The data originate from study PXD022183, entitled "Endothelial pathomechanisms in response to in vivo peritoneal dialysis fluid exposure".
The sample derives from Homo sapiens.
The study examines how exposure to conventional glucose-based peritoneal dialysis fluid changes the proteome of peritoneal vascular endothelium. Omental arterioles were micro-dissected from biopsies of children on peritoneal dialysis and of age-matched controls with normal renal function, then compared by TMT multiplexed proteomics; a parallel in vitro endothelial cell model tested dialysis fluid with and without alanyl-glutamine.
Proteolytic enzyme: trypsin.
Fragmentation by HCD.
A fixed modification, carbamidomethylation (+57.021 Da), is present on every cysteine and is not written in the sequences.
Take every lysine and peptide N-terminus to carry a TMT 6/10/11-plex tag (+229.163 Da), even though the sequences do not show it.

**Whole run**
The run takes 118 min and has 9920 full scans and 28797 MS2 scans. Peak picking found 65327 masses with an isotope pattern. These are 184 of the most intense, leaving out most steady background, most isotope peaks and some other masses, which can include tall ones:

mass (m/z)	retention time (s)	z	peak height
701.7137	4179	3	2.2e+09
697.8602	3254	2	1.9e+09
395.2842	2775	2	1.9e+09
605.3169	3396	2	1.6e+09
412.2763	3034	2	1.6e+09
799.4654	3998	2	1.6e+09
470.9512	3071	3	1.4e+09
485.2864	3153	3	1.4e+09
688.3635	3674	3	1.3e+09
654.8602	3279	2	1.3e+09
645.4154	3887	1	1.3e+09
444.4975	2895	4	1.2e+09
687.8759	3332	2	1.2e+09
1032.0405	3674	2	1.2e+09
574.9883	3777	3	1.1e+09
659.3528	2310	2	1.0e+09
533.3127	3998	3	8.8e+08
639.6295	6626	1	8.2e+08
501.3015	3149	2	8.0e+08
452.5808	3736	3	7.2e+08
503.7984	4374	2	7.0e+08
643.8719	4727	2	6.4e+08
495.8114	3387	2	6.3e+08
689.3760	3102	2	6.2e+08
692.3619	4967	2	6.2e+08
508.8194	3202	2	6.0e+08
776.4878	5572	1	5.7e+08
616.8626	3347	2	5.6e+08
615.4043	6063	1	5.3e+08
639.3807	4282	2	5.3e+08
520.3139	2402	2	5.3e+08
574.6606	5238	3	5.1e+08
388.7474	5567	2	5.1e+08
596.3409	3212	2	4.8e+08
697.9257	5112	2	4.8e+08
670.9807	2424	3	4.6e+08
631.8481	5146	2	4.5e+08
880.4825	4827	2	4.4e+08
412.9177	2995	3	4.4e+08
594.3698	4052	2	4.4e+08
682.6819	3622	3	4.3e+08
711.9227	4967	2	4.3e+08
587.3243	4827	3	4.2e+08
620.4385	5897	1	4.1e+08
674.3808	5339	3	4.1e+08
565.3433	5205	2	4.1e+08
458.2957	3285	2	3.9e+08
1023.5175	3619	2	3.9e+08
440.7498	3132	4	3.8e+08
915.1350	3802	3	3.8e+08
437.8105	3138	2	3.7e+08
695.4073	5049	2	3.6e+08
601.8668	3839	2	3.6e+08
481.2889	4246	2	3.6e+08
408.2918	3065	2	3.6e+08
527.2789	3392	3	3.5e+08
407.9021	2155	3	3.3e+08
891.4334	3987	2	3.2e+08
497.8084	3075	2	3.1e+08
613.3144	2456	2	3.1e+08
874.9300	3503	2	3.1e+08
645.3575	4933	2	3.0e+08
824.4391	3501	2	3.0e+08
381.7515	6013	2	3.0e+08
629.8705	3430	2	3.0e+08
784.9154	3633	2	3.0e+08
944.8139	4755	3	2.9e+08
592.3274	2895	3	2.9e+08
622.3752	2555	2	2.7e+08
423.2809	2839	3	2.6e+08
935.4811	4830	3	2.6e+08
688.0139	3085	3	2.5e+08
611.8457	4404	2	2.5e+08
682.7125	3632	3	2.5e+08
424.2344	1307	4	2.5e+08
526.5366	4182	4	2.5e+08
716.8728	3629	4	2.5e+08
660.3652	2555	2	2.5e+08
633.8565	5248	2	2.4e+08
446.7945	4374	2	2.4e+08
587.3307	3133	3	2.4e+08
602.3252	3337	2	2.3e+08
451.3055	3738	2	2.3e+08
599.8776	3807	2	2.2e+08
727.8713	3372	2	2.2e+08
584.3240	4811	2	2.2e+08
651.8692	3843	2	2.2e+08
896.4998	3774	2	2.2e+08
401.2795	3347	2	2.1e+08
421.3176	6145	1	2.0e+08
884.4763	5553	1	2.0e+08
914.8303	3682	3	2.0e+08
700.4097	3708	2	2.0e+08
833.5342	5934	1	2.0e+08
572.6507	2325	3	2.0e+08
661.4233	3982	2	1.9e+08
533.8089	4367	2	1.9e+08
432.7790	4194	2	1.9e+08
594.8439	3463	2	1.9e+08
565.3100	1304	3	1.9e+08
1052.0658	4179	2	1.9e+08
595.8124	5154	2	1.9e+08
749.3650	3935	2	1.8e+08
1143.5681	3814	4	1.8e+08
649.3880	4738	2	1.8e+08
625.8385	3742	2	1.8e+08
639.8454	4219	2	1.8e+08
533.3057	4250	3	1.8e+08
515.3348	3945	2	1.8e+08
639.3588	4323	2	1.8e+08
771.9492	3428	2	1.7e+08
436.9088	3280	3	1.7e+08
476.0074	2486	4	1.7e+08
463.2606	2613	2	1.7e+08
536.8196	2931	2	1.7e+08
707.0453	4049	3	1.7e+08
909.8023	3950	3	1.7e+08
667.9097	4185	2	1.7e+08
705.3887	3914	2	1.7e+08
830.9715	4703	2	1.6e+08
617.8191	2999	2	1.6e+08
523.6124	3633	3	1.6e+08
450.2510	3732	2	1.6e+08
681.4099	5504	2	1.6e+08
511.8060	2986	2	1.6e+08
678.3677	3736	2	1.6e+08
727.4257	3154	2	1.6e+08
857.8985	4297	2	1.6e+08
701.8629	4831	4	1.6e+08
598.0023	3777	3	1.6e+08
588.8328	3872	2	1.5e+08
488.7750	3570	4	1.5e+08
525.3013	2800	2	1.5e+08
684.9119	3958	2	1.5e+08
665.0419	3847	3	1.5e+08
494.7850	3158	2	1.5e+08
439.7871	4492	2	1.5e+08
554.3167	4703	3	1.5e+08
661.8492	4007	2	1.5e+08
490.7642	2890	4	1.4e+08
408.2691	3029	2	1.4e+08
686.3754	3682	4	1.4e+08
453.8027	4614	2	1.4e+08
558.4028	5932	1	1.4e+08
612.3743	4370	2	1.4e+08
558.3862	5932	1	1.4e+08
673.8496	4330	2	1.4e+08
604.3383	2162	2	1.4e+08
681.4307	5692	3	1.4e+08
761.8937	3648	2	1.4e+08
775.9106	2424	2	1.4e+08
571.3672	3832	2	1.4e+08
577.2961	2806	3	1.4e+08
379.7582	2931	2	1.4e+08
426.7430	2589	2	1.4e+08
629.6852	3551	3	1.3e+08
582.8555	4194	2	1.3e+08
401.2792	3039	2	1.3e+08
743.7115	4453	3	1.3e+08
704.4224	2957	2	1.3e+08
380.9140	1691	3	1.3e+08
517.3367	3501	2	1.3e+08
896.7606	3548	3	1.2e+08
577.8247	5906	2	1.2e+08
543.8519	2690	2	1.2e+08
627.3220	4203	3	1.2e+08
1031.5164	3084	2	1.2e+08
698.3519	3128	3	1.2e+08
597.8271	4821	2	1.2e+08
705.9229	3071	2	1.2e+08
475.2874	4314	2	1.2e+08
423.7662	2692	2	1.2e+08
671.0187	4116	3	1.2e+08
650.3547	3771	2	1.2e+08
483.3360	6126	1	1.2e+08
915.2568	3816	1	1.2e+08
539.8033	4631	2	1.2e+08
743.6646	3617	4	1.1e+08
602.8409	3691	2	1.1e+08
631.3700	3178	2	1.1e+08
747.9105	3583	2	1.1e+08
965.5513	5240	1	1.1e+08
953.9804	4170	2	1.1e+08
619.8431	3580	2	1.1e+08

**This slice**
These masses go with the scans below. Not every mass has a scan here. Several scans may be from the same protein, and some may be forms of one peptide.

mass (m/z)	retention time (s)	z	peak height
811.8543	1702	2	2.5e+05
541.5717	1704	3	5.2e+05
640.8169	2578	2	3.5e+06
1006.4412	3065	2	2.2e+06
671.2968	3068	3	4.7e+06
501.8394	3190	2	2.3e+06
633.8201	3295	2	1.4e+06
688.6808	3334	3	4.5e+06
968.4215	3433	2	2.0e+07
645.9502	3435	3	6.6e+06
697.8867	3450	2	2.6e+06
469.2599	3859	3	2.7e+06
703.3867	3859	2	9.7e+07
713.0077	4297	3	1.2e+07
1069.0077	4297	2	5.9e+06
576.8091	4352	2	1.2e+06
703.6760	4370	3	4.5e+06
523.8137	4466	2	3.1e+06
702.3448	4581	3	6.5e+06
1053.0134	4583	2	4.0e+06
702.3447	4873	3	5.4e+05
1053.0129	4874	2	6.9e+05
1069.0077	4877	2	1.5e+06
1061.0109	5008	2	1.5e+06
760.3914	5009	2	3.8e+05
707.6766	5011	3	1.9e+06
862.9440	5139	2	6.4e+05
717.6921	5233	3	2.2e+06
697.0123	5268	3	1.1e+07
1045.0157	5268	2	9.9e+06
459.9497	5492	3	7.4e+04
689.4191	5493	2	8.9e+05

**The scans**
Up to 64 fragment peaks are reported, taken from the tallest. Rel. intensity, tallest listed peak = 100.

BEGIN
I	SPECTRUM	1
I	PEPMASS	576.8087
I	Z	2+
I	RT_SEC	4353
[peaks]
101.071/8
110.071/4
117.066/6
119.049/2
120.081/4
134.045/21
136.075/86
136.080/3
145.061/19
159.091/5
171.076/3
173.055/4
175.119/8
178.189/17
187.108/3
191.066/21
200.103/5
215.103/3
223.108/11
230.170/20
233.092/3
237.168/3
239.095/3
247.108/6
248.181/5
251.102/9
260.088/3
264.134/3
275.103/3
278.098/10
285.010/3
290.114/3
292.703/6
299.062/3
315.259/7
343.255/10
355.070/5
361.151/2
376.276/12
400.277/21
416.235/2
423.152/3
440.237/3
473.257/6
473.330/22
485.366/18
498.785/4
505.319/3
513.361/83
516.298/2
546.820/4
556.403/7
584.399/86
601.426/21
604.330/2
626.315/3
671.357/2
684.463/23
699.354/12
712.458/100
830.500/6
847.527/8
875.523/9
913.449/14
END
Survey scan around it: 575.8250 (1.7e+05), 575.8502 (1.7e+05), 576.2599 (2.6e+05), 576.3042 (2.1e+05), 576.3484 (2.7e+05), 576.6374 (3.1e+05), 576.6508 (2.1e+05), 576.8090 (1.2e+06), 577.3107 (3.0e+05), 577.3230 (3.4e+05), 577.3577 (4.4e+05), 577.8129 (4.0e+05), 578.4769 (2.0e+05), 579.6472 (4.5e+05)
Peptide: IGLAQYSGD - 99%
Ion assignments: 101.07 = Imm-Q | 117.07 = internal-SG-CO | 134.05 = y1 | 136.08 = Imm-Y | 145.06 = internal-SG | 173.06 = y2-H2O | 191.07 = y2 | 200.10 = internal-AQ | 223.11 = internal-YS-CO | 230.17 = intact tag | 233.09 = internal-YS-H2O | 251.10 = internal-YS | 260.09 = y3-H2O | 278.10 = y3 | 315.26 = a1 | 343.26 = b1 | 400.28 = b2 | 423.15 = y4-H2O | 485.37 = a3 | 513.36 = b3 | 556.40 = a4 | 584.40 = b4 | 684.46 = a5 | 712.46 = b5 | 847.53 = a6 | 875.52 = b6

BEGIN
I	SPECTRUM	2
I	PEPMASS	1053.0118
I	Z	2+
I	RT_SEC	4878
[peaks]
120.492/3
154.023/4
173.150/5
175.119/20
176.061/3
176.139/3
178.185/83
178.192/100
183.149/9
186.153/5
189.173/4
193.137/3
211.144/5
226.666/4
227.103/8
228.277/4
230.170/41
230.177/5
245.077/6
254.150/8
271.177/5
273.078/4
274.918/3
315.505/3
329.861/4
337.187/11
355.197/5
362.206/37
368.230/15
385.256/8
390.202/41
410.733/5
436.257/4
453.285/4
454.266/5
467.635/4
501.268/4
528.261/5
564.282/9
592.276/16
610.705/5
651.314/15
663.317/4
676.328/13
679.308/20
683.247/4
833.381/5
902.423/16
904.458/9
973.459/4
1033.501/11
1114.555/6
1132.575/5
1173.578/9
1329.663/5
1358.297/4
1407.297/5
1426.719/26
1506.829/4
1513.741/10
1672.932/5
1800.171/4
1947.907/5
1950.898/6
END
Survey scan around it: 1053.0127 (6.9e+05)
Peptide: CW[+15.9949]SPGVTVAPEMCPIR - 90%
Ion assignments: 175.12 = y1 | 183.15 = internal-PI-CO | 211.14 = internal-PI | 227.10 = internal-PE | 230.17 = intact tag | 254.15 = internal-PGV | 271.18 = y2-NH3 | 355.20 = internal-PGVT | 362.21 = a1 | 368.23 = y3-NH3 | 385.26 = y3 | 390.20 = b1 | 454.27 = internal-PGVTV | 528.26 = y4-NH3 | 564.28 = a2 | 592.28 = b2 | 651.31 = a3 | 676.33 = y5 | 679.31 = b3 | 833.38 = b5 | 902.42 = y7 | 973.46 = y8 | 1033.50 = b7 | 1114.56 = b8-H2O | 1132.58 = b8 | 1173.58 = y10 | 1329.66 = y12 | 1426.72 = y13 | 1513.74 = y14

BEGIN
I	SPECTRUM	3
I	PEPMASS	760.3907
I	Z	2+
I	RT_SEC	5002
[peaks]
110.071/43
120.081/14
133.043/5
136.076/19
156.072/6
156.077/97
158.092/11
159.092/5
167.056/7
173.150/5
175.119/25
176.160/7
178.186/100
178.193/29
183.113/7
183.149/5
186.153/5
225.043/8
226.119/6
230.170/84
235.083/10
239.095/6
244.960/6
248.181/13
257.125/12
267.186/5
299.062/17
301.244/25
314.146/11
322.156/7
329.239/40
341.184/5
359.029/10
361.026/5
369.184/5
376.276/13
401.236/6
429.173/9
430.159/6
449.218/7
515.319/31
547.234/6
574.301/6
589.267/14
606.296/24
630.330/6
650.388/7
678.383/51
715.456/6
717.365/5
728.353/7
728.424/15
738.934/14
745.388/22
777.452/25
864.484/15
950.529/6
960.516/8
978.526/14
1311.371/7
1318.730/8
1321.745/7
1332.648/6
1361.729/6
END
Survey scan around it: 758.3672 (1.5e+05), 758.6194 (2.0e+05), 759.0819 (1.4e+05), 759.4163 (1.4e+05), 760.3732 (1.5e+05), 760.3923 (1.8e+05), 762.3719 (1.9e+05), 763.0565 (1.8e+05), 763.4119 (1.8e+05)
Peptide: VWYVSNIDGTH - 99%
Ion assignments: 110.07 = Imm-H | 136.08 = Imm-Y | 156.08 = y1 | 159.09 = Imm-W | 230.17 = intact tag | 257.13 = y2 | 301.24 = a1 | 314.15 = y3 | 329.24 = b1 | 429.17 = y4 | 449.22 = internal-WYV | 515.32 = b2 | 650.39 = a3 | 678.38 = b3 | 777.45 = b4 | 864.48 = b5 | 950.53 = a6 | 960.52 = b6-H2O | 978.53 = b6

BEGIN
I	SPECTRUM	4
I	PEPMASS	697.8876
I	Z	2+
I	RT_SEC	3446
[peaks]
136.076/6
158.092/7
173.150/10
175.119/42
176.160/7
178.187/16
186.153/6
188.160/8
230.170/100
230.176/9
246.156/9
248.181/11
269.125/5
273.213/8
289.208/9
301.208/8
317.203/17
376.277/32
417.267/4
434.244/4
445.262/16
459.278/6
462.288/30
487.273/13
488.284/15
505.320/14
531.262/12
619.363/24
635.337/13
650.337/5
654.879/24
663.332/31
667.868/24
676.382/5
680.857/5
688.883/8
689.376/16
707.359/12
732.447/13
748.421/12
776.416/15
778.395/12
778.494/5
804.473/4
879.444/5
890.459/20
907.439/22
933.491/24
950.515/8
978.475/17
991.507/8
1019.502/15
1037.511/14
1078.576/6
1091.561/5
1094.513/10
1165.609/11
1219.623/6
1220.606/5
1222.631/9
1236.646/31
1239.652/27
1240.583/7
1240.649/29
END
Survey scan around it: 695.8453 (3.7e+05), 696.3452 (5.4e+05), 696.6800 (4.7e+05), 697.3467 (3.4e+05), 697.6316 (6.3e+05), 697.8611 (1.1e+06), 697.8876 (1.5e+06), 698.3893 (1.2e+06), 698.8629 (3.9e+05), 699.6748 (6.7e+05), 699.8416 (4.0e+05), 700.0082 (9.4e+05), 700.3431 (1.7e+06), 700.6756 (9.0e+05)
Peptide: SQW[+31.9898]LNEK - 90%
Ion assignments: 230.17 = intact tag | 289.21 = a1 | 317.20 = b1 | 376.28 = y1 | 417.27 = a2 | 445.26 = b2 | 505.32 = y2 | 619.36 = y3 | 635.34 = a3 | 663.33 = b3 | 688.88 = precursor-H2O++ | 689.38 = precursor-NH3++ | 732.45 = y4 | 748.42 = a4 | 776.42 = b4 | 890.46 = b5 | 933.49 = y5-NH3 | 950.52 = y5 | 991.51 = a6 | 1019.50 = b6 | 1078.58 = y6

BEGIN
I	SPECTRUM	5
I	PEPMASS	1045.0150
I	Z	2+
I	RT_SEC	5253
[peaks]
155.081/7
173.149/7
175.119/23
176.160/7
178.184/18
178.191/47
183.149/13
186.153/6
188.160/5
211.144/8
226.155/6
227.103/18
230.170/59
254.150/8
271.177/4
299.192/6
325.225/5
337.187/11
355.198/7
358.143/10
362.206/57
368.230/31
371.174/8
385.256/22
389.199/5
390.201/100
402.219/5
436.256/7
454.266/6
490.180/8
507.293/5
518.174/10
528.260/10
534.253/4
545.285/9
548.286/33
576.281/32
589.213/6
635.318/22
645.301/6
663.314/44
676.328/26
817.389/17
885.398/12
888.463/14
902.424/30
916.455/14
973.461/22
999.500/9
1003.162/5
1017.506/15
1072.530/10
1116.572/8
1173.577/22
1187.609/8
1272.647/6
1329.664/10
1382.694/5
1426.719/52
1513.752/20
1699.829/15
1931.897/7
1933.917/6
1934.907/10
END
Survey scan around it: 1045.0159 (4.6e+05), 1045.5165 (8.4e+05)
Against scan 2, the neutral mass is about 15.99 Da lighter. Recurring here: that scan's y3, y5, y7, y8, y10, y12, y13 and y14. Moved by the same mass: scan 2's b2 to 576.28, b3 to 663.31, b5 to 817.39, b7 to 1017.51, b8 to 1116.57.
Peptide: CWSPGVTVAPEMCPIR - 99%
Ion assignments: 155.08 = internal-PG | 175.12 = y1 | 183.15 = internal-PI-CO | 211.14 = internal-PI | 227.10 = internal-PE | 230.17 = intact tag | 254.15 = internal-PGV | 271.18 = y2-NH3 | 355.20 = internal-PGVT | 358.14 = internal-PEM | 362.21 = a1 | 368.23 = y3-NH3 | 371.17 = internal-WSP | 385.26 = y3 | 390.20 = b1 | 454.27 = internal-PGVTV | 518.17 = internal-PEMC | 528.26 = y4-NH3 | 545.29 = y4 | 548.29 = a2 | 576.28 = b2 | 635.32 = a3 | 645.30 = b3-H2O | 663.31 = b3 | 676.33 = y5 | 817.39 = b5 | 885.40 = y7-NH3 | 888.46 = a6 | 902.42 = y7 | 916.46 = b6 | 973.46 = y8 | 999.50 = b7-H2O | 1017.51 = b7 | 1072.53 = y9 | 1116.57 = b8 | 1173.58 = y10 | 1187.61 = b9 | 1272.65 = y11 | 1329.66 = y12 | 1426.72 = y13 | 1513.75 = y14 | 1699.83 = y15

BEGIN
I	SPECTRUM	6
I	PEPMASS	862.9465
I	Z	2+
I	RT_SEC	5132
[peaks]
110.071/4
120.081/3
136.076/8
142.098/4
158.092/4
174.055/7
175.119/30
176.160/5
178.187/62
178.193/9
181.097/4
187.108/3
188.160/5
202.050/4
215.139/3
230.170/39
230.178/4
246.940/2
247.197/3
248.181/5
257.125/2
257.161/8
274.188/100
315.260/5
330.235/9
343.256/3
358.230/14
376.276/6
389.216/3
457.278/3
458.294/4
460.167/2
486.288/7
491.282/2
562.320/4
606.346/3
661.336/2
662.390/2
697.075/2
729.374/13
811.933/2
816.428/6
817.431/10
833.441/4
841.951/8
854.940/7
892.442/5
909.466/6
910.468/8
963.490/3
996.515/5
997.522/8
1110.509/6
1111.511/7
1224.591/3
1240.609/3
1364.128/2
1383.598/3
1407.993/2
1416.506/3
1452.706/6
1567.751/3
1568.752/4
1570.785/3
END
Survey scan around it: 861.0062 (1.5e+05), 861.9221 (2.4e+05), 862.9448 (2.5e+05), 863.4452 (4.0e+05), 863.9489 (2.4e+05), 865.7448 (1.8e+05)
Peptide: QQQDYW[+31.9898]LIDVR - 90%
Ion assignments: 136.08 = Imm-Y | 158.09 = y1-NH3 | 175.12 = y1 | 230.17 = intact tag | 257.13 = internal-QQ | 257.16 = y2-NH3 | 274.19 = y2 | 330.24 = a1 | 358.23 = b1 | 389.22 = y3 | 458.29 = a2 | 486.29 = b2 | 729.37 = b4 | 816.43 = y6-NH3 | 892.44 = b5 | 996.52 = y7 | 1110.51 = b6 | 1111.51 = b6 iso1

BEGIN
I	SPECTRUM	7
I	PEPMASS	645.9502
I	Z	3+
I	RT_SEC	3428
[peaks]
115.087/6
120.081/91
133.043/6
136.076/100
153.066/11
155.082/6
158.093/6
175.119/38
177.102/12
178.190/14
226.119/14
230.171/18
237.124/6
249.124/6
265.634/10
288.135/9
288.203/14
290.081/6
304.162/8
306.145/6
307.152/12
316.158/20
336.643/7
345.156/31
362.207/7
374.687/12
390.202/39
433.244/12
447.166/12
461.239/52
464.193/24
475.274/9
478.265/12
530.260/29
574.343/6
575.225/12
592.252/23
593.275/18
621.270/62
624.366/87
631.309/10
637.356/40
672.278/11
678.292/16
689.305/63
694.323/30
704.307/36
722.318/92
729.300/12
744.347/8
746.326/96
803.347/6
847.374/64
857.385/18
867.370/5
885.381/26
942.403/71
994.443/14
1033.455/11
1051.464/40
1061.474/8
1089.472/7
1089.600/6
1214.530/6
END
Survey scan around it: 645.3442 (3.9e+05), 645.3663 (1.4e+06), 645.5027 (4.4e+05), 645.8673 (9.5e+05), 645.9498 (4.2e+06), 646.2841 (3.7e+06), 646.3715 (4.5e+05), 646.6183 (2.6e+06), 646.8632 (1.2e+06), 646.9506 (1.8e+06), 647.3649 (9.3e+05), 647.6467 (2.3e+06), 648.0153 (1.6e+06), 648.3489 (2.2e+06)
Peptide: CACTYGFTGPQCER - 99%
Ion assignments: 120.08 = Imm-F | 133.04 = Imm-C(cam) | 136.08 = Imm-Y | 155.08 = internal-GP | 158.09 = y1-NH3 | 175.12 = y1 | 226.12 = internal-PQ | 230.17 = intact tag | 249.12 = internal-FT | 288.14 = internal-GFT-H2O | 290.08 = internal-CE | 304.16 = y2 | 306.15 = internal-GFT | 336.64 = y5-NH3++ | 345.16 = y5++ | 362.21 = a1 | 390.20 = b1 | 433.24 = a2 | 447.17 = y3-NH3 | 461.24 = b2 | 464.19 = y3 | 575.23 = y4-NH3 | 592.25 = y4 | 593.28 = a3 | 621.27 = b3 | 672.28 = y5-NH3 | 689.31 = y5 | 694.32 = a4 | 704.31 = b4-H2O | 722.32 = b4 | 729.30 = y6-NH3 | 746.33 = y6 | 847.37 = y7 | 857.39 = a5 | 867.37 = b5-H2O | 885.38 = b5 | 942.40 = b6 | 994.44 = y8 | 1033.46 = y9-H2O | 1051.46 = y9 | 1061.47 = a7 | 1089.47 = b7 | 1214.53 = y10

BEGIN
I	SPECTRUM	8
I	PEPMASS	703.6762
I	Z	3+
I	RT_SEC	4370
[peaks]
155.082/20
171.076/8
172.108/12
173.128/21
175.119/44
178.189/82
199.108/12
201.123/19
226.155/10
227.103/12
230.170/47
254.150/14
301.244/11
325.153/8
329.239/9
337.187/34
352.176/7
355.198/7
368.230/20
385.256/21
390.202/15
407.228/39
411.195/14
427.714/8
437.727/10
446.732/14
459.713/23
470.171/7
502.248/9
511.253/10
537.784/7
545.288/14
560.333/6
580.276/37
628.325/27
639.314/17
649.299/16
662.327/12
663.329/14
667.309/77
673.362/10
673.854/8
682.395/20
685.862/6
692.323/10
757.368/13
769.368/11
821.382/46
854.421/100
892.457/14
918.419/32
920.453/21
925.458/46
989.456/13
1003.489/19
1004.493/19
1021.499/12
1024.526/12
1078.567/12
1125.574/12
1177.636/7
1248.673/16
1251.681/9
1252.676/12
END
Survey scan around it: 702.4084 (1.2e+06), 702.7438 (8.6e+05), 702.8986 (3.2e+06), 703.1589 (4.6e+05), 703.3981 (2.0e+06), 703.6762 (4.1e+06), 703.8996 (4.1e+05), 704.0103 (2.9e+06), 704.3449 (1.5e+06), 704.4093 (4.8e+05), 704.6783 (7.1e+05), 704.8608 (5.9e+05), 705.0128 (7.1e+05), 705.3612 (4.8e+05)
Compared with scan 2, the neutral mass is about 4.00 Da heavier. Shared peaks include that scan's b1, y1 and y3.
Peptide: CW[+3.9949]SPGVTVAPEM[+15.9949]CPIR - 90%
Ion assignments: 175.12 = y1 | 230.17 = intact tag | 254.15 = internal-PGV | 355.20 = internal-PGVT | 368.23 = y3-NH3 | 385.26 = y3 | 390.20 = b1 | 427.71 = y7-CH4SO++ | 459.71 = y7++ | 545.29 = y4 | 580.28 = b2 | 628.33 = y5-CH4SO | 639.31 = a3 | 649.30 = b3-H2O | 667.31 = b3 | 692.32 = y5 | 757.37 = y6-CH4SO | 821.38 = b5 | 854.42 = y7-CH4SO | 892.46 = a6 | 918.42 = y7 | 920.45 = b6 | 925.46 = y8-CH4SO | 989.46 = y8 | 1003.49 = b7-H2O | 1004.49 = b7-H2O iso1 | 1021.50 = b7 | 1024.53 = y9-CH4SO | 1125.57 = y10-CH4SO

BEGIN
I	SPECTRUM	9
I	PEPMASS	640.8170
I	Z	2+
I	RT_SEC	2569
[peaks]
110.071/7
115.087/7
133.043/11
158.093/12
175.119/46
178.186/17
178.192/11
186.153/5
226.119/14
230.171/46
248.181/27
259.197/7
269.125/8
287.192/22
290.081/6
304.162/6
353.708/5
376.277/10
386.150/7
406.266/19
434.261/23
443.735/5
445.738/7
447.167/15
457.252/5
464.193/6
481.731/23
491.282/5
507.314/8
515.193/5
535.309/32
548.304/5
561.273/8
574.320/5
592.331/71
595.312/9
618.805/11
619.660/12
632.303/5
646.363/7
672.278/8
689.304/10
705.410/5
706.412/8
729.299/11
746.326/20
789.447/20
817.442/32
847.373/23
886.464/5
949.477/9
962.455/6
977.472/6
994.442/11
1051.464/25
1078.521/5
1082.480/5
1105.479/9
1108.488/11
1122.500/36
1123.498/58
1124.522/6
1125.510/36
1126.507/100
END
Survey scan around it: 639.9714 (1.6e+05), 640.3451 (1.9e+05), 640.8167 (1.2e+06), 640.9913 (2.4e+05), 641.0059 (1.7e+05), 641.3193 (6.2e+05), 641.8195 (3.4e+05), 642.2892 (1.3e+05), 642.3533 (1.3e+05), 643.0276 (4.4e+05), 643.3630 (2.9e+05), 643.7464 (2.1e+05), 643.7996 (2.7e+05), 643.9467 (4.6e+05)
Against scan 7, the neutral mass is about 655.21 Da lighter. The peaks in common include scan 7's y1, y2, y3, y5, y6, y7 and y8. Shifted by that mass: scan 7's b6 to 287.19 (b1 here), b7 to 434.26 (b2 here).
Peptide: GFTGPQCER - 99%
Ion assignments: 133.04 = Imm-C(cam) | 158.09 = y1-NH3 | 175.12 = y1 | 230.17 = intact tag | 259.20 = a1 | 287.19 = b1 | 304.16 = y2 | 386.15 = internal-PQC | 406.27 = a2 | 434.26 = b2 | 447.17 = y3-NH3 | 464.19 = y3 | 507.31 = a3 | 515.19 = internal-PQCE | 535.31 = b3 | 574.32 = b4-H2O | 592.33 = b4 | 632.30 = precursor-NH3++ | 672.28 = y5-NH3 | 689.30 = y5 | 729.30 = y6-NH3 | 746.33 = y6 | 789.45 = a6 | 817.44 = b6 | 847.37 = y7 | 949.48 = a7 | 977.47 = b7 | 994.44 = y8

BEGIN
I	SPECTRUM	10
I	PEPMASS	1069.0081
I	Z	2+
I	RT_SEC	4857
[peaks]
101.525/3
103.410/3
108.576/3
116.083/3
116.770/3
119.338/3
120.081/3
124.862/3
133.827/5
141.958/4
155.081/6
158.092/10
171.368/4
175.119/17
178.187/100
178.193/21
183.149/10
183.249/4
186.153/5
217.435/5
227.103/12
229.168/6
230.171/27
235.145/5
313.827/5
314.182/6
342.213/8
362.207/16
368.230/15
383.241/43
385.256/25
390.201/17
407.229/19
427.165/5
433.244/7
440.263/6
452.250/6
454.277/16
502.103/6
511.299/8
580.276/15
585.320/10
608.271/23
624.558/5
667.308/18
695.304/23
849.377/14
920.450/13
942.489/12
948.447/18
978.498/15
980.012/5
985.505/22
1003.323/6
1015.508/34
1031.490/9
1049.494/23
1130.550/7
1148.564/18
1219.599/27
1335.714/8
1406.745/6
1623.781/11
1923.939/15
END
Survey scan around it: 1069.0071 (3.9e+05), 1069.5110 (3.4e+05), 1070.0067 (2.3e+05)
Compared with scan 2, the neutral mass is about 31.99 Da heavier. The peaks in common include scan 2's b1, y1 and y3.
Peptide: CW[+31.9898]SPGVTVAPEM[+15.9949]CPIR - 65%; else CW[+31.9898]SPGVTVAP[+15.9949]EMCPIR - 25%
Too few site-determining ions to place the modification firmly.
Ion assignments, taking the likeliest candidate: 158.09 = y1-NH3 | 175.12 = y1 | 230.17 = intact tag | 362.21 = a1 | 368.23 = y3-NH3 | 385.26 = y3 | 390.20 = b1 | 580.28 = a2 | 608.27 = b2 | 667.31 = a3 | 695.30 = b3 | 849.38 = b5 | 920.45 = a6 | 948.45 = b6 | 1031.49 = b7-H2O | 1049.49 = b7 | 1130.55 = b8-H2O | 1148.56 = b8 | 1219.60 = b9

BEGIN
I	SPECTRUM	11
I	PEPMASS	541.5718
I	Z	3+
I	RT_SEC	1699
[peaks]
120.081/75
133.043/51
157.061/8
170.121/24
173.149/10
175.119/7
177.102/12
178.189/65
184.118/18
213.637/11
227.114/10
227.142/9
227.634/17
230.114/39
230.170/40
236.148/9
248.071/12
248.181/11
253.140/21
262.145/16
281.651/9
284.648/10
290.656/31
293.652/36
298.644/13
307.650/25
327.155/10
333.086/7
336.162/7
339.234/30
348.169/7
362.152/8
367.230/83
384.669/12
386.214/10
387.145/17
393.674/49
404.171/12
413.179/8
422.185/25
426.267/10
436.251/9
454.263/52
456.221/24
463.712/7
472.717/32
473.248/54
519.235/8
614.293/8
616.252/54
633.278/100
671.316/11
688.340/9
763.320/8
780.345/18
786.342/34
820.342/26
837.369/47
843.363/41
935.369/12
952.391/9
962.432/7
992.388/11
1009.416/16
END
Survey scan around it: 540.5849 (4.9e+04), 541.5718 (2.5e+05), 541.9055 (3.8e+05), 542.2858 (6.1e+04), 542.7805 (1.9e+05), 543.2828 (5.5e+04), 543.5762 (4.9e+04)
Peptide: HSCGDGFCSRPN - 99%
Ion assignments: 120.08 = Imm-F | 133.04 = Imm-C(cam) | 184.12 = b1++ | 227.63 = b2++ | 230.11 = y2 | 230.17 = intact tag | 248.07 = internal-SC | 298.64 = b3-H2O++ | 307.65 = b3++ | 327.16 = b4-H2O++ | 333.09 = internal-CGD | 336.16 = b4++ | 339.23 = a1 | 367.23 = b1 | 384.67 = b5-H2O++ | 386.21 = y3 | 393.67 = b5++ | 404.17 = internal-CSR | 413.18 = b6-H2O++ | 422.19 = b6++ | 426.27 = a2 | 436.25 = b2-H2O | 454.26 = b2 | 456.22 = y4-NH3 | 473.25 = y4 | 614.29 = b3 | 616.25 = y5-NH3 | 633.28 = y5 | 671.32 = b4 | 763.32 = y6-NH3 | 780.35 = y6 | 786.34 = b5 | 820.34 = y7-NH3 | 837.37 = y7 | 843.36 = b6 | 935.37 = y8-NH3 | 952.39 = y8 | 992.39 = y9-NH3 | 1009.42 = y9

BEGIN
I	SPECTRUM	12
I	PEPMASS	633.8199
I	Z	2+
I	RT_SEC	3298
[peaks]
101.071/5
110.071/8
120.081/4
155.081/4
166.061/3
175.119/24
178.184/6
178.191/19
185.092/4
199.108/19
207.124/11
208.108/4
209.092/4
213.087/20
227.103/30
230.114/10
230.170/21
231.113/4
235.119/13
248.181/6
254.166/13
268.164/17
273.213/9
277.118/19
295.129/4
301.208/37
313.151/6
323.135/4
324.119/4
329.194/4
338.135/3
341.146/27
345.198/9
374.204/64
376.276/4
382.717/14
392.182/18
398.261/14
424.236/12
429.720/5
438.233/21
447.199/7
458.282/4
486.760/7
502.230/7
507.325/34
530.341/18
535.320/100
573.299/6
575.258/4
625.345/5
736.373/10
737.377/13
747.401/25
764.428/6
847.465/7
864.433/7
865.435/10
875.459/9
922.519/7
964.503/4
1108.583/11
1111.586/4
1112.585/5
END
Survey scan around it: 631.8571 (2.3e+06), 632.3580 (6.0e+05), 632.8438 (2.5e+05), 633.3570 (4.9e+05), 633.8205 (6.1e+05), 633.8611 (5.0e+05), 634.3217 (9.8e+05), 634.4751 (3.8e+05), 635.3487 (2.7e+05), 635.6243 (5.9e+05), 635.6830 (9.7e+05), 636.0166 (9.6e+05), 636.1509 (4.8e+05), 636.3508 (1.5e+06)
Peptide: APHPDQPEF - 98%
Ion assignments: 101.07 = Imm-Q | 110.07 = Imm-H | 120.08 = Imm-F | 185.09 = internal-PD-CO | 199.11 = internal-PE-CO | 207.12 = internal-PH-CO | 209.09 = internal-PE-H2O | 213.09 = internal-PD | 227.10 = internal-PE | 230.17 = intact tag | 235.12 = internal-PH | 273.21 = a1 | 277.12 = y2-H2O | 295.13 = y2 | 301.21 = b1 | 341.15 = internal-PDQ | 374.20 = b5++ | 392.18 = y3 | 398.26 = b2 | 429.72 = b6-NH3++ | 438.23 = b6++ | 447.20 = internal-PHPD | 486.76 = b7++ | 502.23 = y4-H2O | 507.33 = a3 | 535.32 = b3 | 575.26 = internal-PHPDQ | 747.40 = b5 | 847.47 = a6 | 875.46 = b6

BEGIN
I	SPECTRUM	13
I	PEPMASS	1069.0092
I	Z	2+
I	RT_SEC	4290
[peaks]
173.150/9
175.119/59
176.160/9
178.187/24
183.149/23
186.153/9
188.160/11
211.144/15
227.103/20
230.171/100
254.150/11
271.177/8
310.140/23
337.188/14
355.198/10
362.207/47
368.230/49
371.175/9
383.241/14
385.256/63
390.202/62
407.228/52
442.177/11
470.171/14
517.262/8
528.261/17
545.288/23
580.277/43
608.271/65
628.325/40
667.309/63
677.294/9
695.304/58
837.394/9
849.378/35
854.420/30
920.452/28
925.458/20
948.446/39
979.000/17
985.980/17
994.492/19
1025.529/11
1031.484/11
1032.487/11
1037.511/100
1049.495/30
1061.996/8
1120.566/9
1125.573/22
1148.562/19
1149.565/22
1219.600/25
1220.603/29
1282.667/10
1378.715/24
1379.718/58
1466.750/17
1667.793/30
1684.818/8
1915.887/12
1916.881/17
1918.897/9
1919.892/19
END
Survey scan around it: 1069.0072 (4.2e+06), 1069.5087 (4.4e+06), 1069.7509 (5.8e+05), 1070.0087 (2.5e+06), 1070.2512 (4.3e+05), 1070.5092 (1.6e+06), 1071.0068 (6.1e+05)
Peptide: CW[+31.9898]SPGVTVAP[+15.9949]EMCPIR - 45%; else CW[+31.9898]SPGVTVAPEM[+15.9949]CPIR - 45%
Too few site-determining ions to place the modification firmly.
Ion assignments, taking the likeliest candidate: 175.12 = y1 | 183.15 = internal-PI-CO | 211.14 = internal-PI | 230.17 = intact tag | 254.15 = internal-PGV | 271.18 = y2-NH3 | 355.20 = internal-PGVT | 362.21 = a1 | 368.23 = y3-NH3 | 371.18 = internal-CPI | 385.26 = y3 | 390.20 = b1 | 528.26 = y4-NH3 | 545.29 = y4 | 580.28 = a2 | 608.27 = b2 | 667.31 = a3 | 677.29 = b3-H2O | 695.30 = b3 | 849.38 = b5 | 920.45 = a6 | 948.45 = b6 | 1031.48 = b7-H2O | 1032.49 = b7-H2O iso1 | 1049.50 = b7 | 1120.57 = a8 | 1148.56 = b8 | 1149.57 = b8 iso1 | 1219.60 = b9 | 1220.60 = b9 iso1

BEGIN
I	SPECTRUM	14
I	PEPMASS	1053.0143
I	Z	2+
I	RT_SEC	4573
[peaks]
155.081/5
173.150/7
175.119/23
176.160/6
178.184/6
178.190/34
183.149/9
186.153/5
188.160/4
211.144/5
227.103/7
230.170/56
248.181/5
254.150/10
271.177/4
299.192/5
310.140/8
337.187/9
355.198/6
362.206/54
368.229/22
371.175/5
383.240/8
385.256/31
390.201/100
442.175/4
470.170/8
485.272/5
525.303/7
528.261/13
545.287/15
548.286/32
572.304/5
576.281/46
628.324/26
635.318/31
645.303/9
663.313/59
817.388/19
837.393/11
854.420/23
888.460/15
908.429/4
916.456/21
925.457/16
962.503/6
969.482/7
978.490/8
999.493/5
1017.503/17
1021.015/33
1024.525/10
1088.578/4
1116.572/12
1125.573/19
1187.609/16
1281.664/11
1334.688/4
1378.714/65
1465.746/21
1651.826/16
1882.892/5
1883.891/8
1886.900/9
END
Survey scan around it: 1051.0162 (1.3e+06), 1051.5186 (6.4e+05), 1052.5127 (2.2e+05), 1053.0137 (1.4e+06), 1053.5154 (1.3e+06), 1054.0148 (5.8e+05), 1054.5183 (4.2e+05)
The same precursor as scan 2, but 5 min earlier. A modification may sit on another residue here, which would move the fragments between the two sites. Recurring here: that scan's b1, y1 and y3.
Peptide: CWSPGVTVAPEM[+15.9949]CPIR - 99%
Ion assignments: 155.08 = internal-PG | 175.12 = y1 | 183.15 = internal-PI-CO | 211.14 = internal-PI | 227.10 = internal-PE | 230.17 = intact tag | 254.15 = internal-PGV | 271.18 = y2-NH3 | 355.20 = internal-PGVT | 362.21 = a1 | 368.23 = y3-NH3 | 371.18 = internal-WSP | 385.26 = y3 | 390.20 = b1 | 525.30 = internal-PGVTVA | 528.26 = y4-NH3 | 545.29 = y4 | 548.29 = a2 | 576.28 = b2 | 628.32 = y5-CH4SO | 635.32 = a3 | 645.30 = b3-H2O | 663.31 = b3 | 817.39 = b5 | 854.42 = y7-CH4SO | 888.46 = a6 | 916.46 = b6 | 925.46 = y8-CH4SO | 999.49 = b7-H2O | 1017.50 = b7 | 1021.02 = precursor-CH4SO++ | 1024.53 = y9-CH4SO | 1088.58 = a8 | 1116.57 = b8 | 1125.57 = y10-CH4SO | 1187.61 = b9 | 1281.66 = y12-CH4SO | 1378.71 = y13-CH4SO | 1465.75 = y14-CH4SO | 1651.83 = y15-CH4SO

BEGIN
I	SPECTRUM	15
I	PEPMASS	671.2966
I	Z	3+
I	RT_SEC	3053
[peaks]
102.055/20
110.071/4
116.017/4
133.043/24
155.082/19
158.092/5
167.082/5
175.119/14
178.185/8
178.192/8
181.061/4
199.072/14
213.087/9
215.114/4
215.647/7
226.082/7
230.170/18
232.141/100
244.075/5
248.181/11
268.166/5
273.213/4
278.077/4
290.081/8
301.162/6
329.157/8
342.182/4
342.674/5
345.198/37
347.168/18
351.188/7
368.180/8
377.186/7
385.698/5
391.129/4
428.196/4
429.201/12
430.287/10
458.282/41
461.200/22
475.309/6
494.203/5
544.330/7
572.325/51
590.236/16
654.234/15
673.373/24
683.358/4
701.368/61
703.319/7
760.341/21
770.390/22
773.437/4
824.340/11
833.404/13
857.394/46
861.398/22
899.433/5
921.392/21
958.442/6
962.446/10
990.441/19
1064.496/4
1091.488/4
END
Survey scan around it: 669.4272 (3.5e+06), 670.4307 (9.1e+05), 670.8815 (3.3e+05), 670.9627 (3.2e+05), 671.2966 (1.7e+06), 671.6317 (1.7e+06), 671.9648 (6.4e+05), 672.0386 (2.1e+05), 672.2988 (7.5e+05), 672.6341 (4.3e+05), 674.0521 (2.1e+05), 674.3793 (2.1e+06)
Peptide: DINECETPGICM[+15.9949]N[+0.9840]GR - 99%
Ion assignments: 102.06 = Imm-E | 133.04 = Imm-C(cam) | 155.08 = internal-PG | 158.09 = y1-NH3 | 175.12 = y1 | 215.11 = y2-NH3 | 230.17 = intact tag | 232.14 = y2 | 268.17 = internal-PGI | 290.08 = internal-EC | 329.16 = y3-H2O | 345.20 = b1 | 347.17 = y3 | 391.13 = internal-CET | 428.20 = internal-PGIC | 429.20 = y8-CH4SO++ | 430.29 = a2 | 458.28 = b2 | 461.20 = y8++ | 494.20 = y4 | 544.33 = a3 | 572.33 = b3 | 590.24 = y5-CH4SO | 654.23 = y5 | 673.37 = a4 | 683.36 = b4-H2O | 701.37 = b4 | 703.32 = y6-CH4SO | 760.34 = y7-CH4SO | 824.34 = y7 | 833.40 = a5 | 857.39 = y8-CH4SO | 861.40 = b5 | 921.39 = y8 | 958.44 = y9-CH4SO | 962.45 = a6 | 990.44 = b6 | 1091.49 = b7

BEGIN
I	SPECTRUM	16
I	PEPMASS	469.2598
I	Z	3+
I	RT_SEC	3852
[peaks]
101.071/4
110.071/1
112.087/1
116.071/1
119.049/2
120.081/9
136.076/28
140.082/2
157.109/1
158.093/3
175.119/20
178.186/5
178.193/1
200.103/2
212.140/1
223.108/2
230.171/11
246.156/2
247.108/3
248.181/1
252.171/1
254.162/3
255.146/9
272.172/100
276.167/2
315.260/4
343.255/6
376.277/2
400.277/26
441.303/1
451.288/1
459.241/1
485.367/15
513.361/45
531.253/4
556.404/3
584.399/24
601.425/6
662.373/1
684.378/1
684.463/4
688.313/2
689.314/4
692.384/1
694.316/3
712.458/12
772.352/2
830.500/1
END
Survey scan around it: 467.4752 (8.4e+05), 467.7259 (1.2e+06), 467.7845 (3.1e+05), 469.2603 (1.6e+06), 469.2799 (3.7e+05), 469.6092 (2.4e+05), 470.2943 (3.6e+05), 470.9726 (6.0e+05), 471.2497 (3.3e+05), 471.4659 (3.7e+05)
Relative to scan 1, this peptide measures about 253.15 Da heavier. Shared peaks include scan 1's b1, b2, b3, b4 and b5. Shifted by that mass: that scan's y3 to 531.25 (y5 here).
Peptide: IGLAQYSGDPR - 99%
Ion assignments: 101.07 = Imm-Q | 112.09 = Imm-R-NH3 | 136.08 = Imm-Y | 157.11 = y1-H2O | 158.09 = y1-NH3 | 175.12 = y1 | 200.10 = internal-AQ | 230.17 = intact tag | 254.16 = y2-H2O | 255.15 = y2-NH3 | 272.17 = y2 | 315.26 = a1 | 343.26 = b1 | 400.28 = b2 | 485.37 = a3 | 513.36 = b3 | 531.25 = y5 | 556.40 = a4 | 584.40 = b4 | 684.46 = a5 | 694.32 = y6 | 712.46 = b5

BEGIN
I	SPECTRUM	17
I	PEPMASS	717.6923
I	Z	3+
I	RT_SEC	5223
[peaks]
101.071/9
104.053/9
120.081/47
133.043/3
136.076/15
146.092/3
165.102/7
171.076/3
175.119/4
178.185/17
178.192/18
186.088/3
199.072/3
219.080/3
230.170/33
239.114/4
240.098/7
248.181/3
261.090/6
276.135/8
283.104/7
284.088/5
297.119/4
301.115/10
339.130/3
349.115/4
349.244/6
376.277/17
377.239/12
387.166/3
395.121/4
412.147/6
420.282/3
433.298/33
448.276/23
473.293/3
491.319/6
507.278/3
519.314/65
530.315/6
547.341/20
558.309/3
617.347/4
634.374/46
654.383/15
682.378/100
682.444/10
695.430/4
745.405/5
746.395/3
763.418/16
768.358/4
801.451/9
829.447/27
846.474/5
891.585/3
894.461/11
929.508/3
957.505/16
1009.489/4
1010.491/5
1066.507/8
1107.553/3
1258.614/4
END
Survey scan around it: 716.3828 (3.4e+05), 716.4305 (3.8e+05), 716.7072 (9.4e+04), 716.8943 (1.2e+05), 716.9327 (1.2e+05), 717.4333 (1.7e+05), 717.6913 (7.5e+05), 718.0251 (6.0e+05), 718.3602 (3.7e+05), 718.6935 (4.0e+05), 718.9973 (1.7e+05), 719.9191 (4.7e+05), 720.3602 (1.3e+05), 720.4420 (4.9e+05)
Peptide: FAAYFQQGDMESNGK - 99%
Ion assignments: 101.07 = Imm-Q | 104.05 = Imm-M | 120.08 = Imm-F | 136.08 = Imm-Y | 186.09 = internal-QG | 230.17 = intact tag | 261.09 = internal-ME | 276.14 = internal-FQ | 301.12 = internal-QGD | 349.24 = a1 | 376.28 = y1 | 377.24 = b1 | 420.28 = a2 | 433.30 = y2 | 448.28 = b2 | 491.32 = a3 | 519.31 = b3 | 530.32 = y3-NH3 | 547.34 = y3 | 617.35 = y4-NH3 | 634.37 = y4 | 654.38 = a4 | 682.38 = b4 | 745.41 = y5-H2O | 746.40 = y5-NH3 | 763.42 = y5 | 801.45 = a5 | 829.45 = b5 | 894.46 = y6 | 929.51 = a6 | 957.51 = b6 | 1009.49 = y7 | 1066.51 = y8

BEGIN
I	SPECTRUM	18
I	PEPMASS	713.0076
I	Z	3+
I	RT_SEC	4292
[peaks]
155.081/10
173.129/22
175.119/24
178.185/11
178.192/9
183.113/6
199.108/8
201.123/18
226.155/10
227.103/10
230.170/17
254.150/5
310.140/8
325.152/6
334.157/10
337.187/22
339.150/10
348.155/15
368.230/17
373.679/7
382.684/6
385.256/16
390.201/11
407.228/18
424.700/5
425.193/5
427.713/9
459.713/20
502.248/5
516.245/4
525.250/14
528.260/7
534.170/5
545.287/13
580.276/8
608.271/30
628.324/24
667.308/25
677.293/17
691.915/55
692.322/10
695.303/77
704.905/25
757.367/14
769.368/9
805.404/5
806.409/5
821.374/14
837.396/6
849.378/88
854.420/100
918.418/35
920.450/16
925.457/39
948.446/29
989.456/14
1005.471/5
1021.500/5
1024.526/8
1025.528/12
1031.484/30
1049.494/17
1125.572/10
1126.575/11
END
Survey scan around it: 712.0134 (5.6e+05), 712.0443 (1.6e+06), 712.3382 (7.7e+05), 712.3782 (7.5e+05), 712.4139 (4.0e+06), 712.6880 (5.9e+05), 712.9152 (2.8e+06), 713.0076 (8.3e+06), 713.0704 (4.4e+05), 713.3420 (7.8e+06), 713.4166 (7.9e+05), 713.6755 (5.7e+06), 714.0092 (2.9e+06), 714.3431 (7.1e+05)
Relative to scan 14, the neutral mass is about 31.99 Da heavier. Recurring here: that scan's b1, y1, y3 and y4. Moved by the same mass: scan 14's b2 to 608.27, b3 to 695.30, b5 to 849.38, b6 to 948.45, b7 to 1049.49.
Peptide: CW[+31.9898]SPGVTVAPEM[+15.9949]CPIR - 90%
Ion assignments: 155.08 = internal-PG | 173.13 = internal-VT-CO | 175.12 = y1 | 183.11 = internal-VT-H2O | 199.11 = internal-PE-CO | 201.12 = internal-VT | 227.10 = internal-PE | 230.17 = intact tag | 254.15 = internal-PGV | 368.23 = y3-NH3 | 385.26 = y3 | 390.20 = b1 | 427.71 = y7-CH4SO++ | 459.71 = y7++ | 528.26 = y4-NH3 | 534.17 = internal-PEM[+15.9949]C | 545.29 = y4 | 580.28 = a2 | 608.27 = b2 | 628.32 = y5-CH4SO | 667.31 = a3 | 677.29 = b3-H2O | 692.32 = y5 | 695.30 = b3 | 757.37 = y6-CH4SO | 849.38 = b5 | 854.42 = y7-CH4SO | 918.42 = y7 | 920.45 = a6 | 925.46 = y8-CH4SO | 948.45 = b6 | 989.46 = y8 | 1021.50 = a7 | 1024.53 = y9-CH4SO | 1031.48 = b7-H2O | 1049.49 = b7 | 1125.57 = y10-CH4SO | 1126.58 = y10-CH4SO iso1

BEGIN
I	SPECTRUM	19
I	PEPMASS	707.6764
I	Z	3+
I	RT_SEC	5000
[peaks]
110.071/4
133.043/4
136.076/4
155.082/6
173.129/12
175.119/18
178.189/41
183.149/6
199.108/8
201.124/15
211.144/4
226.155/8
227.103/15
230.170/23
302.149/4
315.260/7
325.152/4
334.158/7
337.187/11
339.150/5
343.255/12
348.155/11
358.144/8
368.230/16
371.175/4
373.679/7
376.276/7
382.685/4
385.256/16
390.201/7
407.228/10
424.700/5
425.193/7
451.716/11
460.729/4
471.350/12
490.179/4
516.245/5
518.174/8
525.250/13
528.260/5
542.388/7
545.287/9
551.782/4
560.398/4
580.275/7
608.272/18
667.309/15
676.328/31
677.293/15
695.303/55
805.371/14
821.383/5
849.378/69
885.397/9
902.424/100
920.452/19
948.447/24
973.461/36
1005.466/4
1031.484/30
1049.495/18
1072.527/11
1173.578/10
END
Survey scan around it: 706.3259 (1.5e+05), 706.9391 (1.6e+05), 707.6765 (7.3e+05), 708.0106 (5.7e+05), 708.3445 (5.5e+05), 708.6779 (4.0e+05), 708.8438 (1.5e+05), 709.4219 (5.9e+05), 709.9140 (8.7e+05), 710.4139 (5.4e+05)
Compared with scan 18, the neutral mass is about 15.99 Da lighter. Recurring here: that scan's b2, b3, b5, b6, b7, y1, y3 and y4. Shifted by that mass, divided by the ion's charge: scan 18's y5 to 676.33, y7 to 902.42, y7++ to 451.72, y8 to 973.46.
Peptide: CW[+31.9898]SPGVTVAPEMCPIR - 90%
Ion assignments: 133.04 = Imm-C(cam) | 155.08 = internal-PG | 173.13 = internal-VT-CO | 175.12 = y1 | 183.15 = internal-PI-CO | 199.11 = internal-PE-CO | 201.12 = internal-VT | 211.14 = internal-PI | 227.10 = internal-PE | 230.17 = intact tag | 358.14 = internal-PEM | 368.23 = y3-NH3 | 371.18 = internal-CPI | 385.26 = y3 | 390.20 = b1 | 451.72 = y7++ | 518.17 = internal-PEMC | 528.26 = y4-NH3 | 545.29 = y4 | 580.28 = a2 | 608.27 = b2 | 667.31 = a3 | 676.33 = y5 | 677.29 = b3-H2O | 695.30 = b3 | 805.37 = y6 | 821.38 = a5 | 849.38 = b5 | 885.40 = y7-NH3 | 902.42 = y7 | 920.45 = a6 | 948.45 = b6 | 973.46 = y8 | 1031.48 = b7-H2O | 1049.50 = b7 | 1072.53 = y9 | 1173.58 = y10

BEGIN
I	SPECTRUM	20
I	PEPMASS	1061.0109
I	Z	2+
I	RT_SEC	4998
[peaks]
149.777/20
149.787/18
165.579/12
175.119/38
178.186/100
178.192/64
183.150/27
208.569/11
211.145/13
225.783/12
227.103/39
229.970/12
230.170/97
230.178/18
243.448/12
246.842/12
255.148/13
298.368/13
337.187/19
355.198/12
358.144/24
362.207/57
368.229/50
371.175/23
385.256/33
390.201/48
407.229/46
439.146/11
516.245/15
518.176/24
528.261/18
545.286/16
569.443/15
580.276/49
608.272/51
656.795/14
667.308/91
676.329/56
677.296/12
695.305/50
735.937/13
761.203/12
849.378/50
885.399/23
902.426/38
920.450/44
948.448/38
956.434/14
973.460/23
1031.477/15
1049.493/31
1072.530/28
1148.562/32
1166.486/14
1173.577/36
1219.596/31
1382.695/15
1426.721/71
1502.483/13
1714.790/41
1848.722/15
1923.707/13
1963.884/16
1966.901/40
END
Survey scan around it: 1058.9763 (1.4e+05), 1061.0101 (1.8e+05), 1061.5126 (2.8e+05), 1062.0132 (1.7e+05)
The same neutral mass as scan 19, at another charge and at about the same time. Recurring here: that scan's y1, y3, y4, y5, y7, y8, y9 and y10.
Peptide: CW[+31.9898]SPGVTVAPEMCPIR - 90%
Ion assignments: 175.12 = y1 | 183.15 = internal-PI-CO | 211.15 = internal-PI | 227.10 = internal-PE | 230.17 = intact tag | 355.20 = internal-PGVT | 358.14 = internal-PEM | 362.21 = a1 | 368.23 = y3-NH3 | 371.18 = internal-CPI | 385.26 = y3 | 390.20 = b1 | 518.18 = internal-PEMC | 528.26 = y4-NH3 | 545.29 = y4 | 580.28 = a2 | 608.27 = b2 | 667.31 = a3 | 676.33 = y5 | 677.30 = b3-H2O | 695.31 = b3 | 849.38 = b5 | 885.40 = y7-NH3 | 902.43 = y7 | 920.45 = a6 | 948.45 = b6 | 956.43 = y8-NH3 | 973.46 = y8 | 1031.48 = b7-H2O | 1049.49 = b7 | 1072.53 = y9 | 1148.56 = b8 | 1173.58 = y10 | 1219.60 = b9 | 1426.72 = y13 | 1714.79 = y15-NH3

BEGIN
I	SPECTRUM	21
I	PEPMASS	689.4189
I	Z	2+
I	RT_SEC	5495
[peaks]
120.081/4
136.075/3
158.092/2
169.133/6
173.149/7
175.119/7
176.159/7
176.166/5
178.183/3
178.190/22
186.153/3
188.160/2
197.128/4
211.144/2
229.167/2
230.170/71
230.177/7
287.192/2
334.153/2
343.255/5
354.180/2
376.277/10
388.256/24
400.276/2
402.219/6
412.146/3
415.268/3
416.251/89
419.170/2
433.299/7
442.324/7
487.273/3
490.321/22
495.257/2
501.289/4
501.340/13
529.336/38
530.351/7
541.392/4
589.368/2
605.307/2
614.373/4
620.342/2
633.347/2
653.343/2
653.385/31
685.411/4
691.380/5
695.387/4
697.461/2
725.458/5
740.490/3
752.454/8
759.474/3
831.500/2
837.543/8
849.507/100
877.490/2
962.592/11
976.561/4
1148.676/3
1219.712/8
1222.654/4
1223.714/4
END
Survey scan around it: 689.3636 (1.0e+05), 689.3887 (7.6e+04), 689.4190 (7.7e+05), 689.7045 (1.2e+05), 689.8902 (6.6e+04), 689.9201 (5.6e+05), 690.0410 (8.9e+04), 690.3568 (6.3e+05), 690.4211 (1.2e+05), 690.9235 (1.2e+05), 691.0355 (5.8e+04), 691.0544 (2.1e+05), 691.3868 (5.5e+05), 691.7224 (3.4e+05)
Peptide: WIPVYGGK - 99%
Ion assignments: 136.08 = Imm-Y | 169.13 = internal-PV-CO | 197.13 = internal-PV | 211.14 = internal-IP | 230.17 = intact tag | 376.28 = y1 | 388.26 = a1 | 416.25 = b1 | 433.30 = y2 | 490.32 = y3 | 501.34 = a2 | 529.34 = b2 | 653.39 = y4 | 697.46 = a4 | 725.46 = b4 | 752.45 = y5 | 849.51 = y6 | 962.59 = y7

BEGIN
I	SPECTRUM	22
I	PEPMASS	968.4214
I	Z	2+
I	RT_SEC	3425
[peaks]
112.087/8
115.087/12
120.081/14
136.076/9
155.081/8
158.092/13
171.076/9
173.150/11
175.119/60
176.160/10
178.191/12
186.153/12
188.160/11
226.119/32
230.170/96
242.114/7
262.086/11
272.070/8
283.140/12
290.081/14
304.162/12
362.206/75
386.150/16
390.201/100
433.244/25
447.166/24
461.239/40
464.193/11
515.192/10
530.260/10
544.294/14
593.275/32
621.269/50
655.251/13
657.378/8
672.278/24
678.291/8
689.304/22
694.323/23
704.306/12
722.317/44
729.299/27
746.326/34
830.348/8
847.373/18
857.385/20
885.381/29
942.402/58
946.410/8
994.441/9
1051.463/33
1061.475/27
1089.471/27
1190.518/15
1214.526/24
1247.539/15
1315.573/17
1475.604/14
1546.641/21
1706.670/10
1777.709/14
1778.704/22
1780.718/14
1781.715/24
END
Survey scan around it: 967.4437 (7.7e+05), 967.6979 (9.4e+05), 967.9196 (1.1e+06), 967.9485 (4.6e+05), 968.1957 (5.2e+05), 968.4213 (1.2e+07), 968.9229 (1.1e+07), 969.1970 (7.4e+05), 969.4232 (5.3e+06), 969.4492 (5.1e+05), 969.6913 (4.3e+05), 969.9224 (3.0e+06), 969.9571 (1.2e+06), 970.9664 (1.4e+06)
The same neutral mass as scan 7, at another charge and at about the same time. Recurring here: scan 7's y2, y3, y5, y6, y7, y8, y9 and y10.
Peptide: CACTYGFTGPQCER - 99%
Ion assignments: 112.09 = Imm-R-NH3 | 120.08 = Imm-F | 136.08 = Imm-Y | 155.08 = internal-GP | 158.09 = y1-NH3 | 175.12 = y1 | 226.12 = internal-PQ | 230.17 = intact tag | 262.09 = internal-CT | 272.07 = internal-CE-H2O | 283.14 = internal-GPQ | 290.08 = internal-CE | 304.16 = y2 | 362.21 = a1 | 386.15 = internal-PQC | 390.20 = b1 | 433.24 = a2 | 447.17 = y3-NH3 | 461.24 = b2 | 464.19 = y3 | 515.19 = internal-PQCE | 593.28 = a3 | 621.27 = b3 | 672.28 = y5-NH3 | 689.30 = y5 | 694.32 = a4 | 704.31 = b4-H2O | 722.32 = b4 | 729.30 = y6-NH3 | 746.33 = y6 | 830.35 = y7-NH3 | 847.37 = y7 | 857.39 = a5 | 885.38 = b5 | 942.40 = b6 | 994.44 = y8 | 1051.46 = y9 | 1061.48 = a7 | 1089.47 = b7 | 1190.52 = b8 | 1214.53 = y10 | 1247.54 = b9 | 1315.57 = y11 | 1475.60 = y12 | 1546.64 = y13

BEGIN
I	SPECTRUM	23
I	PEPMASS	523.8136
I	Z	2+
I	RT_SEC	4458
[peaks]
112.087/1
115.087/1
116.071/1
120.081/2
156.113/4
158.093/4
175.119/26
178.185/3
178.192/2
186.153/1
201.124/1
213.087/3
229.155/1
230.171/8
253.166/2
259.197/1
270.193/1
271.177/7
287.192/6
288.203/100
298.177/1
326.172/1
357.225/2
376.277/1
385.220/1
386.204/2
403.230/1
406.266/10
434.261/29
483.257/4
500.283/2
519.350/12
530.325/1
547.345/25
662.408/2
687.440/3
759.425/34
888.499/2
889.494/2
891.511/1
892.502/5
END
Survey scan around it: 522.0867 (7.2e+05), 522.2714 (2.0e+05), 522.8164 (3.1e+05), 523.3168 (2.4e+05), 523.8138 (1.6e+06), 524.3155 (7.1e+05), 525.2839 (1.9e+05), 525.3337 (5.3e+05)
Peptide: GFIPN[+0.9840]IR - 99%
Ion assignments: 112.09 = Imm-R-NH3 | 120.08 = Imm-F | 158.09 = y1-NH3 | 175.12 = y1 | 213.09 = internal-PN[+0.9840] | 230.17 = intact tag | 259.20 = a1 | 270.19 = y2-H2O | 271.18 = y2-NH3 | 287.19 = b1 | 288.20 = y2 | 326.17 = internal-IPN[+0.9840] | 385.22 = y3-H2O | 386.20 = y3-NH3 | 403.23 = y3 | 406.27 = a2 | 434.26 = b2 | 483.26 = y4-NH3 | 500.28 = y4 | 519.35 = a3 | 547.35 = b3 | 759.43 = b5

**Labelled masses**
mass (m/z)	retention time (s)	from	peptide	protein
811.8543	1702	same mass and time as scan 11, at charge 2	HSCGDGFCSRPN	FBN1
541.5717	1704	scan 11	HSCGDGFCSRPN	FBN1
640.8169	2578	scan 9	GFTGPQCER	FBN1 (or a close relative)
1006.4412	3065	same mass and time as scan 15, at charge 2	DINECETPGICM[+15.9949]N[+0.9840]GR	FBN1
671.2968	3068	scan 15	DINECETPGICM[+15.9949]N[+0.9840]GR	FBN1
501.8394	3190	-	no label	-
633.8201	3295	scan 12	APHPDQPEF	COL14A1
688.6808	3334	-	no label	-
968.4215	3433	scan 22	CACTYGFTGPQCER	FBN1
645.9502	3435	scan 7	CACTYGFTGPQCER	FBN1
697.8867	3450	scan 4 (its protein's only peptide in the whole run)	SQW[+31.9898]LNEK	GSTM1 (or a close relative) (rests on one peptide)
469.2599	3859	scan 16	IGLAQYSGDPR	COL14A1
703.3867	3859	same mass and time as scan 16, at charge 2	IGLAQYSGDPR	COL14A1
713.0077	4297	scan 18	CW[+31.9898]SPGVTVAPEM[+15.9949]CPIR	FBN1
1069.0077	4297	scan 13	CW[+31.9898]SPGVTVAP[+15.9949]EMCPIR (site uncertain)	FBN1
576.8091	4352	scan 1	IGLAQYSGD	COL14A1
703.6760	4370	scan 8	CW[+3.9949]SPGVTVAPEM[+15.9949]CPIR	FBN1
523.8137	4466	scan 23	GFIPN[+0.9840]IR	FBN1 (or a close relative)
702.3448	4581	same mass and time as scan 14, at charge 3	CWSPGVTVAPEM[+15.9949]CPIR	FBN1
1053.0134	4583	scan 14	CWSPGVTVAPEM[+15.9949]CPIR	FBN1
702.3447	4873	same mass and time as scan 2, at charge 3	CW[+15.9949]SPGVTVAPEMCPIR	FBN1
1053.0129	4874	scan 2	CW[+15.9949]SPGVTVAPEMCPIR	FBN1
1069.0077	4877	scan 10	CW[+31.9898]SPGVTVAPEM[+15.9949]CPIR (site uncertain)	FBN1
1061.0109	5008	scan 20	CW[+31.9898]SPGVTVAPEMCPIR	FBN1
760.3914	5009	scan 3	VWYVSNIDGTH	GPI
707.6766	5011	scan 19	CW[+31.9898]SPGVTVAPEMCPIR	FBN1
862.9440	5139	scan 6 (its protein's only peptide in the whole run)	QQQDYW[+31.9898]LIDVR	ANPEP (rests on one peptide)
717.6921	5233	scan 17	FAAYFQQGDMESNGK	GPI
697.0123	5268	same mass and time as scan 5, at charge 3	CWSPGVTVAPEMCPIR	FBN1
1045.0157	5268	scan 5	CWSPGVTVAPEMCPIR	FBN1
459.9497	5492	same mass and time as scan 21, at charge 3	WIPVYGGK	COL14A1
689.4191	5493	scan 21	WIPVYGGK	COL14A1

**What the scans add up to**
- Scans 1, 12, 16 and 21: 4 peptides of Collagen alpha-1(XIV) chain (COL14A1, Q05707). These scans cover residues 197-207, 658-665 and 1771-1779 of its 1796 residues.
- Scans 2, 5, 7, 8, 9, 10, 11, 13, 14, 15, 18, 19, 20, 22 and 23: 6 peptides of Fibrillin-1 (FBN1, P35555). These scans cover residues 87-98, 166-179, 234-240, 365-380 and 613-627 of its 2871 residues. 2 of the peptides could also come from a close relative.
- Scans 3 and 17: 2 peptides of Glucose-6-phosphate isomerase (GPI, P06744). These scans cover residues 181-191 and 348-362 of its 558 residues.